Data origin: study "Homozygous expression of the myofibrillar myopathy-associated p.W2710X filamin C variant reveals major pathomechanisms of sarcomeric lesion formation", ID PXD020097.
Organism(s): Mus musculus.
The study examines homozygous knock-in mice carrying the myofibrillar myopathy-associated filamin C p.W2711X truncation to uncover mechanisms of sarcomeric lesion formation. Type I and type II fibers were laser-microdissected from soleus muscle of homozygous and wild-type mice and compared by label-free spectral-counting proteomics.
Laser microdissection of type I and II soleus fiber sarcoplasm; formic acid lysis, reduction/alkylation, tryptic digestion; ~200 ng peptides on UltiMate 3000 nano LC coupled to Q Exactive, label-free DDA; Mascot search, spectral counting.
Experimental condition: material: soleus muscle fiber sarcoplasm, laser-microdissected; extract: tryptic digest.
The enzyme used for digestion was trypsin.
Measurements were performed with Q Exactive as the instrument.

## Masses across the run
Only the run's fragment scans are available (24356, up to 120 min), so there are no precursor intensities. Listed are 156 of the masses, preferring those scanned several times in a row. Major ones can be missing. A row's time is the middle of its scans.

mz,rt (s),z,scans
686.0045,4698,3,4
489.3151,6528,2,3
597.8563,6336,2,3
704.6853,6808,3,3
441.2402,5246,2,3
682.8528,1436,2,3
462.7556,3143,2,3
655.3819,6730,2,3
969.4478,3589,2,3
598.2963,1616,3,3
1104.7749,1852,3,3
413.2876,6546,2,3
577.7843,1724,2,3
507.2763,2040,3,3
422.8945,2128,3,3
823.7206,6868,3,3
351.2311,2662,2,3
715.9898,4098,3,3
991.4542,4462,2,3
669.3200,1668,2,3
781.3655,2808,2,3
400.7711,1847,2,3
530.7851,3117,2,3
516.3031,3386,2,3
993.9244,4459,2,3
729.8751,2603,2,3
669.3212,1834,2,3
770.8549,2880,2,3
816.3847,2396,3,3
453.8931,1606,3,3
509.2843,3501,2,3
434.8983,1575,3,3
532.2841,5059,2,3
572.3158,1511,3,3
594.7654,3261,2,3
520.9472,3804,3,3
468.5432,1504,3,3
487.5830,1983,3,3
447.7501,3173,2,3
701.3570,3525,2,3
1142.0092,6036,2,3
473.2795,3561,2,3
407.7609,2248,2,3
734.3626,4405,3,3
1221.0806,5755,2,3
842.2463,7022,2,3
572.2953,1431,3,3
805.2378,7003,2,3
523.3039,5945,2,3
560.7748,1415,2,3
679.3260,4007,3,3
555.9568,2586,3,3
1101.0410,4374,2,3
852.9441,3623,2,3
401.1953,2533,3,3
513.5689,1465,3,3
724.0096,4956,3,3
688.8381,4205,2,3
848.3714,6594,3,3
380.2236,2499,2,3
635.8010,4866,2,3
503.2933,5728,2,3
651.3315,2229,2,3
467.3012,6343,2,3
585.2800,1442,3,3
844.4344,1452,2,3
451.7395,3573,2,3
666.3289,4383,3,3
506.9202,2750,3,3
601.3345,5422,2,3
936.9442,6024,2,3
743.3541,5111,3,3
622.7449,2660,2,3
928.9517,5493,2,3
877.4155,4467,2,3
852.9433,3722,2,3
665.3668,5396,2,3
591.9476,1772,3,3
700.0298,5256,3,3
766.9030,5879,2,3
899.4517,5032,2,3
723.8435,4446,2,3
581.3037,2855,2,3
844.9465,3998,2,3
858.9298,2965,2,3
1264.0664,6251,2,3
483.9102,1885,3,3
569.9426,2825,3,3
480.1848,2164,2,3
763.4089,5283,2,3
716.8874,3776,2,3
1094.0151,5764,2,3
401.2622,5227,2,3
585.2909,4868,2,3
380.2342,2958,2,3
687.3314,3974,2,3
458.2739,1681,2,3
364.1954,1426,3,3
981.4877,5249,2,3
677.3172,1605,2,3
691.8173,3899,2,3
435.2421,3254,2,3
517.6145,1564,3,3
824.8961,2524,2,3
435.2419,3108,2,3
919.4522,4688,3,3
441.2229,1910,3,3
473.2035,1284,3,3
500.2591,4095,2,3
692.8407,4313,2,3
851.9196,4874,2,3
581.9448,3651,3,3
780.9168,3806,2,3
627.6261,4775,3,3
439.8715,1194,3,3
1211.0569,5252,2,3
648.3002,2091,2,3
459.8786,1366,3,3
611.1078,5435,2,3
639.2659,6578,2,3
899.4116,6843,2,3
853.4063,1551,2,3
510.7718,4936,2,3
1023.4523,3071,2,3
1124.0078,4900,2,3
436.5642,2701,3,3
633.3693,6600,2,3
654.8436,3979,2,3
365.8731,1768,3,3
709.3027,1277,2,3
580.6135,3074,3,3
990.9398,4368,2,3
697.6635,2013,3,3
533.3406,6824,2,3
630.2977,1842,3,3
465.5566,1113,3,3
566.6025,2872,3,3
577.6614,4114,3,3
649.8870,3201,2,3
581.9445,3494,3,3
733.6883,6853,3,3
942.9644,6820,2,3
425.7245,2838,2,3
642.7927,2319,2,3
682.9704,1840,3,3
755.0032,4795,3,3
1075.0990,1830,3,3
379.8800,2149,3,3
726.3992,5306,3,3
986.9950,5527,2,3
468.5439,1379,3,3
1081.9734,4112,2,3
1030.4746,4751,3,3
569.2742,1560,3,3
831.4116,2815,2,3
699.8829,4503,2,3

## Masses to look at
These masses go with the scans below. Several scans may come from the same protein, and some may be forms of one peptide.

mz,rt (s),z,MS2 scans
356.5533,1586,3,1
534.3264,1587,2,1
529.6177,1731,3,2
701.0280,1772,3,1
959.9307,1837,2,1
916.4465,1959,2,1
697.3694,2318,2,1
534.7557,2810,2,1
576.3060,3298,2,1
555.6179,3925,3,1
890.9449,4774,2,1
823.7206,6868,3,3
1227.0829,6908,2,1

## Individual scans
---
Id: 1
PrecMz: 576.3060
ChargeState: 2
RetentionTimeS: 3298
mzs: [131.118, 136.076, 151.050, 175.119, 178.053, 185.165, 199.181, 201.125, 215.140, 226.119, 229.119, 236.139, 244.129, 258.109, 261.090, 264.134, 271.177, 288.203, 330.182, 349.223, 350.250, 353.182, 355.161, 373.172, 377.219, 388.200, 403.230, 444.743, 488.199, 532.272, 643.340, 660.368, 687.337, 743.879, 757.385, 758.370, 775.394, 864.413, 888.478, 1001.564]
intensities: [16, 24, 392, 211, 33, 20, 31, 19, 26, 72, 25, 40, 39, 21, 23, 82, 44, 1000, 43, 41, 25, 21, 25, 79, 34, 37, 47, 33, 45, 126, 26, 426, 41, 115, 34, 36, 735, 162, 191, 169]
Peptide call: YLQSKEDLR, confident, 98%
From: Nesprin-2 (Syne2, Q6ZWQ0)
Ions assigned:
- y1, 175.119
- y2, 288.203
- y3, 403.230
- y4, 532.272
- y5, 660.368
- b7, 864.413
- y2-NH3, 271.177
- y5-NH3, 643.340
- a3, 377.219
- int. DL-CO, 201.125
- int. DL, 229.119
- int. KED-H2O, 355.161
- int. KED, 373.172
- immonium Y, 136.076

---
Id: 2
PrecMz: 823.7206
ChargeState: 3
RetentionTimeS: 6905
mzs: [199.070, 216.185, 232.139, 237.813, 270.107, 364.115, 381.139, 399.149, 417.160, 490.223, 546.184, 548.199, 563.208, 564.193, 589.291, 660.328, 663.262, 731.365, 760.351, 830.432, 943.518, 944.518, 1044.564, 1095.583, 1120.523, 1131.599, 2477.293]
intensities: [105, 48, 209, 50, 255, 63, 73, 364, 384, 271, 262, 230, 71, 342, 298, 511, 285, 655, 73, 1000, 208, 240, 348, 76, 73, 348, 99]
Peptide call: (+27.99)-TASEM(+15.99)VLADDNFSTIVAAVEEGR, probable, 85%
From: Sarcoplasmic/endoplasmic reticulum calcium ATPase 1 (Atp2a1, Q8R429) (or a close relative)
Ions assigned:
- y2, 232.139
- y4, 490.223
- y5, 589.291
- y6, 660.328
- y7, 731.365
- y8, 830.432
- y9, 943.518
- y10, 1044.564
- y11, 1131.599
- b4, 417.160
- b5, 564.193
- b6, 663.262
- b3-H2O, 270.107
- b4-H2O, 399.149
- b5-H2O, 546.184
- int. SEM(+15.99), 364.115
- y9 13C, 944.518

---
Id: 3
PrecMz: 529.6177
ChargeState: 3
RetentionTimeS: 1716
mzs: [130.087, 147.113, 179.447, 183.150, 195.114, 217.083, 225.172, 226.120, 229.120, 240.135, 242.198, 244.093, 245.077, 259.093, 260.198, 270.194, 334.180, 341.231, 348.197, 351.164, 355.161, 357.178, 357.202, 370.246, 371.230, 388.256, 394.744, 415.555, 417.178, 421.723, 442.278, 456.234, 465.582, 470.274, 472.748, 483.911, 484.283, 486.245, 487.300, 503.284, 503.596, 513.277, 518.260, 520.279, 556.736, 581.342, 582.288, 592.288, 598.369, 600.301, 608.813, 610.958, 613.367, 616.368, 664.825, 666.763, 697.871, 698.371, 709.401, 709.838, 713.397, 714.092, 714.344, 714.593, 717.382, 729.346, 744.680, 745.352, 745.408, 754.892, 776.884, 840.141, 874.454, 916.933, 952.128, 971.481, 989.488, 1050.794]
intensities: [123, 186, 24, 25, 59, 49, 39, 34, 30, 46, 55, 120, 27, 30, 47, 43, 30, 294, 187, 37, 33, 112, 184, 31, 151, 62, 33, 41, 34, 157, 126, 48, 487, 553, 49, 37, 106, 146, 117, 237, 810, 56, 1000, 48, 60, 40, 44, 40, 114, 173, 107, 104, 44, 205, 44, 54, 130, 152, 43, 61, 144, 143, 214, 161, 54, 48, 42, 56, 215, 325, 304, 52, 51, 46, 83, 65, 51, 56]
Peptide call: no reliable match

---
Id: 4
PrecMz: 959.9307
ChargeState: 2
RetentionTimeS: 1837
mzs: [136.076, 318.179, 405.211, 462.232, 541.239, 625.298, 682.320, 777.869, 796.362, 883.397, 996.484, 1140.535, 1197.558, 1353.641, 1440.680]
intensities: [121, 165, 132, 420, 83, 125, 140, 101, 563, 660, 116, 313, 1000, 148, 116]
Peptide call: YGSGGGSK(+27.99)GGSISGGGYGSGGGK, probable, 90%
From: Keratin, type II cytoskeletal 2 epidermal (KRT2, P35908, Homo sapiens) (or a close relative), a common contaminant
Ions assigned:
- y4, 318.179
- y5, 405.211
- y6, 462.232
- y7, 625.298
- y8, 682.320
- y10, 796.362
- y11, 883.397
- y12, 996.484
- y14, 1140.535
- y15, 1197.558
- y16, 1353.641
- y17, 1440.680
- y19^2+, 777.869
- immonium Y, 136.076

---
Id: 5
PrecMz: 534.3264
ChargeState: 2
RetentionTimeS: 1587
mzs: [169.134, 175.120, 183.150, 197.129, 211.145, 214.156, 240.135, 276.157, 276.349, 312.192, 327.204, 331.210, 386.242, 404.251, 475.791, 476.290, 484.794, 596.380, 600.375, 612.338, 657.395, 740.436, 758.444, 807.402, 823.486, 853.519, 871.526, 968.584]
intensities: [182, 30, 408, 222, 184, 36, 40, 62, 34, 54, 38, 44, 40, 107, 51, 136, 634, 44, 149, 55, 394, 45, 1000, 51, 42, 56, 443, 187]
Peptide call: VPLTGPVKEK, confident, 99%
From: Sarcoplasmic/endoplasmic reticulum calcium ATPase 1 (Atp2a1, Q8R429)
Ions assigned:
- y2, 276.157
- y3, 404.251
- y5, 600.375
- y6, 657.395
- y7, 758.444
- y8, 871.526
- y9, 968.584
- y9^2+, 484.794
- b2, 197.129
- y3-H2O, 386.242
- y7-H2O, 740.436
- y8-H2O, 853.519
- y9-H2O^2+, 475.791
- a2, 169.134
- int. PL-CO, 183.150
- int. PL, 211.145
- int. PLT, 312.192

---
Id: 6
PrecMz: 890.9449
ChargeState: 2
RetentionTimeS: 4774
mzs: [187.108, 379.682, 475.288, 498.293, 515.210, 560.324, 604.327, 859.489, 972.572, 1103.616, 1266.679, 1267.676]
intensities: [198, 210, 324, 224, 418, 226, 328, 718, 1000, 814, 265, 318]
Peptide call: DVDNAYMIK(+27.99)VELQSK, possible, 40%
From: Keratin, type II cytoskeletal 2 epidermal (KRT2, P35908, Homo sapiens) (or a close relative), a common contaminant, if the peptide is right
Ions assigned:
- y4, 475.288
- y5, 604.327
- y7, 859.489
- y8, 972.572
- y9, 1103.616
- y10, 1266.679
- b5, 515.210
- a2, 187.108
- int. IK(+27.99)VE, 498.293
- y10 13C, 1267.676

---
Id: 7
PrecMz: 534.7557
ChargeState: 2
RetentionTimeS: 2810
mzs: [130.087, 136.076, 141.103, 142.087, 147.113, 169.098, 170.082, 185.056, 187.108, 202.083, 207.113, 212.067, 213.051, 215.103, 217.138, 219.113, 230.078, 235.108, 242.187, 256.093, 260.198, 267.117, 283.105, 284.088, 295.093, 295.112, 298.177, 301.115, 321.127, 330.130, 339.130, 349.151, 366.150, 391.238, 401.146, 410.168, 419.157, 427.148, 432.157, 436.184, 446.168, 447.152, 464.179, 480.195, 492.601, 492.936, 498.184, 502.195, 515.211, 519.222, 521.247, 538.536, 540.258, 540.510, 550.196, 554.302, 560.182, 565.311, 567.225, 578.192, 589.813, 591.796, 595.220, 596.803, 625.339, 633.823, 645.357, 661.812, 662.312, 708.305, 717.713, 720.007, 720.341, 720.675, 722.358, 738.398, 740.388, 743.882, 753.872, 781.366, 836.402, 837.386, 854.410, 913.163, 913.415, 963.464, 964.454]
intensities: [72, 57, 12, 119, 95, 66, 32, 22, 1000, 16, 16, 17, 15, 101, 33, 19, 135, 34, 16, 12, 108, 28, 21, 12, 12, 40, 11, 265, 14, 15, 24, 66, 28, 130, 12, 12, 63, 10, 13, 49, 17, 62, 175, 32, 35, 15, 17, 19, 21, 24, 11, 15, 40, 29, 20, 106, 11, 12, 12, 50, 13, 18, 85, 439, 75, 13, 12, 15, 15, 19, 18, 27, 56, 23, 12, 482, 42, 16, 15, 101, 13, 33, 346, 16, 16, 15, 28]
Peptide call: DVDNAYMIK, confident, 99%
From: Keratin, type II cytoskeletal 2 epidermal (KRT2, P35908, Homo sapiens) (or a close relative), a common contaminant
Ions assigned:
- y1, 147.113
- y2, 260.198
- y3, 391.238
- y4, 554.302
- y5, 625.339
- y7, 854.410
- b2, 215.103
- b3, 330.130
- b5, 515.211
- y1-NH3, 130.087
- y2-H2O, 242.187
- y6-NH3, 722.358
- y7-H2O, 836.402
- y7-NH3, 837.386
- b4-NH3, 427.148
- b5-NH3, 498.184
- a2, 187.108
- int. DN-CO, 202.083
- int. AY-CO, 207.113
- int. DN, 230.078
- int. AY, 235.108
- int. YM-CO, 267.117
- int. YM, 295.112
- int. DNA, 301.115
- int. NAY, 349.151
- int. AYM, 366.150
- int. DNAY, 464.179
- int. NAYM, 480.195
- immonium Y, 136.076

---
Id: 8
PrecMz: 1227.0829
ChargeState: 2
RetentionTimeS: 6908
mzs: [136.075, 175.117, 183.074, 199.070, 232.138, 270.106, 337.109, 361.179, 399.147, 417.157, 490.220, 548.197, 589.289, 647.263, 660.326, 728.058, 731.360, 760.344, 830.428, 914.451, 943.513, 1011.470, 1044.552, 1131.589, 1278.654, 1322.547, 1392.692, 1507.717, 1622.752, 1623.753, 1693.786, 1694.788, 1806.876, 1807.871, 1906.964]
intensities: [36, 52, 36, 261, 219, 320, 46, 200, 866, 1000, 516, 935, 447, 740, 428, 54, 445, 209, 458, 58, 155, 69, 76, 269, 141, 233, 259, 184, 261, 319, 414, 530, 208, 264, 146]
Relative to scan 2, this peptide measures about 15.99 Da lighter. Shared peaks include that scan's y4, y5, y6, y7, y8, y9, y10 and y11. Shifted by that mass: scan 2's b5 to 548.197, b6 to 647.263.
Peptide call: (+27.99)-TASEMVLADDNFSTIVAAVEEGR, probable, 85%
From: Sarcoplasmic/endoplasmic reticulum calcium ATPase 1 (Atp2a1, Q8R429) (or a close relative)
Ions assigned:
- y1, 175.117
- y2, 232.138
- y3, 361.179
- y4, 490.220
- y5, 589.289
- y6, 660.326
- y7, 731.360
- y8, 830.428
- y9, 943.513
- y10, 1044.552
- y11, 1131.589
- y12, 1278.654
- y13, 1392.692
- y14, 1507.717
- y15, 1622.752
- y16, 1693.786
- y17, 1806.876
- b4, 417.157
- b5, 548.197
- b6, 647.263
- b7, 760.344
- b12, 1322.547
- b2-H2O, 183.074
- b3-H2O, 270.106
- b4-H2O, 399.147
- y15 13C, 1623.753
- y16 13C, 1694.788
- y17 13C, 1807.871

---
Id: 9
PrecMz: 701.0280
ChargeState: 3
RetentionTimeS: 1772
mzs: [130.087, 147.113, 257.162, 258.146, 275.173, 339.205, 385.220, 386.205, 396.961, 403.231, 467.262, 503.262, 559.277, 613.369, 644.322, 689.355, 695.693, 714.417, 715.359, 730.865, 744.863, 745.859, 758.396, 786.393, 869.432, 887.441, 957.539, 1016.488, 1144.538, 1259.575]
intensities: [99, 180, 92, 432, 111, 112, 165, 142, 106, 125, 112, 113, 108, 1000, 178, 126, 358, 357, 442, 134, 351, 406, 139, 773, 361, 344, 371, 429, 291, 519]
Peptide call: IRDQMAATEQDKTPLQQK, confident, 98%
From: Sarcoplasmic/endoplasmic reticulum calcium ATPase 1 (Atp2a1, Q8R429)
Ions assigned:
- y1, 147.113
- y2, 275.173
- y3, 403.231
- y5, 613.369
- y6, 714.417
- y8, 957.539
- b3, 385.220
- b5, 644.322
- b6, 715.359
- b7, 786.393
- b8, 887.441
- b9, 1016.488
- b10, 1144.538
- b11, 1259.575
- b13^2+, 744.863
- y1-NH3, 130.087
- y2-H2O, 257.162
- y2-NH3, 258.146
- y3-NH3, 386.205
- b8-H2O, 869.432
- a7, 758.396
- int. PLQ, 339.205
- int. PLQQ, 467.262

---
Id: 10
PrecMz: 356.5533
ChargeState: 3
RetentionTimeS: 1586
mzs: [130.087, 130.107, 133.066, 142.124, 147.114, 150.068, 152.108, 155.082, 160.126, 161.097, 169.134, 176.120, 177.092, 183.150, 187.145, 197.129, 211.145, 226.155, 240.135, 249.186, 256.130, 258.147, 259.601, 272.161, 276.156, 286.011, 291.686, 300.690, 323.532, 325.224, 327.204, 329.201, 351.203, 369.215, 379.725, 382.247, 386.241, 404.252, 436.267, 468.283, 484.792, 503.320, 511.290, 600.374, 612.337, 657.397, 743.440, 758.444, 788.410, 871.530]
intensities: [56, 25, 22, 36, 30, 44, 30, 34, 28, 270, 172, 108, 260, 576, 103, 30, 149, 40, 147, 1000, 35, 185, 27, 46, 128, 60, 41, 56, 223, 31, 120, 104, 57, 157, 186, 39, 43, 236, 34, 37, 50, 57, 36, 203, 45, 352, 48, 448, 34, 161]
The same neutral mass as scan 5, in a different charge state and at about the same time. Shared peaks include scan 5's b2, y2, y3, y5, y6, y7, y8 and y9^2+.
Peptide call: VPLTGPVKEK, confident, 99%
From: Sarcoplasmic/endoplasmic reticulum calcium ATPase 1 (Atp2a1, Q8R429)
Ions assigned:
- y1, 147.114
- y2, 276.156
- y3, 404.252
- y4, 503.320
- y5, 600.374
- y5^2+, 300.690
- y6, 657.397
- y6^2+, 329.201
- y7, 758.444
- y7^2+, 379.725
- y8, 871.530
- y8^2+, 436.267
- y9^2+, 484.792
- y9^3+, 323.532
- b2, 197.129
- b5, 468.283
- y1-NH3, 130.087
- y2-H2O, 258.147
- y3-H2O, 386.241
- y5-H2O^2+, 291.686
- a2, 169.134
- int. GP, 155.082
- int. PL-CO, 183.150
- int. PL, 211.145
- int. TGP, 256.130
- int. LTG, 272.161
- int. PVK, 325.224
- int. PLTG, 369.215
- int. GPVK, 382.247

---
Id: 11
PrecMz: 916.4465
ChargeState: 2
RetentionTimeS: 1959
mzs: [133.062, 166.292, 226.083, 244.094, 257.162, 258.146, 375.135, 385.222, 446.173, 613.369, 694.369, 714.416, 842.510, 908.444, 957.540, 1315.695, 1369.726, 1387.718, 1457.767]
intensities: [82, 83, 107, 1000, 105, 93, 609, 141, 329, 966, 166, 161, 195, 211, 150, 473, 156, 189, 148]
Compared with scan 9, this peptide measures about 269.18 Da lighter. Recurring here: that scan's y5, y6 and y8. Moved by the same mass: scan 9's b5 to 375.135 (b3 here), b6 to 446.173 (b4 here).
Peptide call: DQMAATEQDKTPLQQK, confident, 99%
From: Sarcoplasmic/endoplasmic reticulum calcium ATPase 1 (Atp2a1, Q8R429)
Ions assigned:
- y5, 613.369
- y6, 714.416
- y7, 842.510
- y8, 957.540
- y11, 1315.695
- y13, 1457.767
- b2, 244.094
- b3, 375.135
- b4, 446.173
- y2-H2O, 257.162
- y2-NH3, 258.146
- y3-H2O, 385.222
- b2-H2O, 226.083

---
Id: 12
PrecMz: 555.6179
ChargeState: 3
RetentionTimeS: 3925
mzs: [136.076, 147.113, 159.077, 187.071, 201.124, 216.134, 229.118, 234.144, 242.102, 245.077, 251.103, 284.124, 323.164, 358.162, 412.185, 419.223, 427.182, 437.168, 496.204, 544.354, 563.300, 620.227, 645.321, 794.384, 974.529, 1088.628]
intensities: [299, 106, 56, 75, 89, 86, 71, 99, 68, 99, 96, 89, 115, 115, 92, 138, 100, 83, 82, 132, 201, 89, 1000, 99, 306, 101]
Peptide call: IDELSLYSVPEGQSK, probable, 90%
From: MICOS complex subunit Mic26 (Apoo, Q9DCZ4)
Ions assigned:
- y1, 147.113
- y2, 234.144
- y4, 419.223
- y6, 645.321
- y6^2+, 323.164
- b2, 229.118
- b3, 358.162
- y2-H2O, 216.134
- a2, 201.124
- int. EG-CO, 159.077
- int. EG, 187.071
- int. DE, 245.077
- int. YS, 251.103
- int. PEG, 284.124
- int. PEGQ, 412.185
- immonium Y, 136.076

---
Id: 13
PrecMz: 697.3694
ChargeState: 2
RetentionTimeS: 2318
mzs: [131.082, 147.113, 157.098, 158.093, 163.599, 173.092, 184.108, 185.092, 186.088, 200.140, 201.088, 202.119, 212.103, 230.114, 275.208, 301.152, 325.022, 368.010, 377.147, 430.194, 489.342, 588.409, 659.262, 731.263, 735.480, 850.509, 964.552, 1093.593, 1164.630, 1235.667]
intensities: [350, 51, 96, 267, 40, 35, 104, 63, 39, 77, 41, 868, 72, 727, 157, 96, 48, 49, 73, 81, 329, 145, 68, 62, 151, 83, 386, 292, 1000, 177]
Peptide call: (+57.02)-TAAENDFVTLKK, probable, 85%
From: Keratin, type II cytoskeletal 2 epidermal (KRT2, P35908, Homo sapiens) (or a close relative), a common contaminant
Ions assigned:
- y1, 147.113
- y2, 275.208
- y4, 489.342
- y5, 588.409
- y6, 735.480
- y7, 850.509
- y8, 964.552
- y9, 1093.593
- y10, 1164.630
- y11, 1235.667
- b2, 230.114
- b3, 301.152
- b4, 430.194
- b6, 659.262
- b2-H2O, 212.103
- a1, 131.082
- a2, 202.119
- int. AE-CO, 173.092
- int. AE, 201.088
- int. NDF, 377.147

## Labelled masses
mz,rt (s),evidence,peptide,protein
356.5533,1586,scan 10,VPLTGPVKEK,Atp2a1
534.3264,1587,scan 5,VPLTGPVKEK,Atp2a1
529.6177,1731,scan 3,unlabelled,-
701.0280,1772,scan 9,IRDQMAATEQDKTPLQQK,Atp2a1
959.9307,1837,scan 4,YGSGGGSK(+27.99)GGSISGGGYGSGGGK,"KRT2 of Homo sapiens (or a close relative), a contaminant"
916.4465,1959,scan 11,DQMAATEQDKTPLQQK,Atp2a1
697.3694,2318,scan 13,(+57.02)-TAAENDFVTLKK,"KRT2 of Homo sapiens (or a close relative), a contaminant"
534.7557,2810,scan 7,DVDNAYMIK,"KRT2 of Homo sapiens (or a close relative), a contaminant"
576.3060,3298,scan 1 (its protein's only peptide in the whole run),YLQSKEDLR,Syne2 (rests on one peptide)
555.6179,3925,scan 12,IDELSLYSVPEGQSK,Apoo
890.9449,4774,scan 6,DVDNAYMIK(+27.99)VELQSK (only a guess),"KRT2 of Homo sapiens (or a close relative), a contaminant, if the peptide is right"
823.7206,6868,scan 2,(+27.99)-TASEM(+15.99)VLADDNFSTIVAAVEEGR,Atp2a1 (or a close relative)
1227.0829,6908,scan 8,(+27.99)-TASEMVLADDNFSTIVAAVEEGR,Atp2a1 (or a close relative)

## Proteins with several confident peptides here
- Scans 2, 5, 8, 9, 10 and 11: 4 peptides of Sarcoplasmic/endoplasmic reticulum calcium ATPase 1 (Atp2a1, Q8R429). These scans cover residues 235-252, 535-544 and 729-751 of its 994 residues. 1 of the peptides could also come from a close relative.
- Scans 4, 7 and 13: 3 peptides of Keratin, type II cytoskeletal 2 epidermal (KRT2, P35908, Homo sapiens), a common contaminant. These scans cover residues 276-296 and 573-595 of its 639 residues. Scan 6 may belong here too.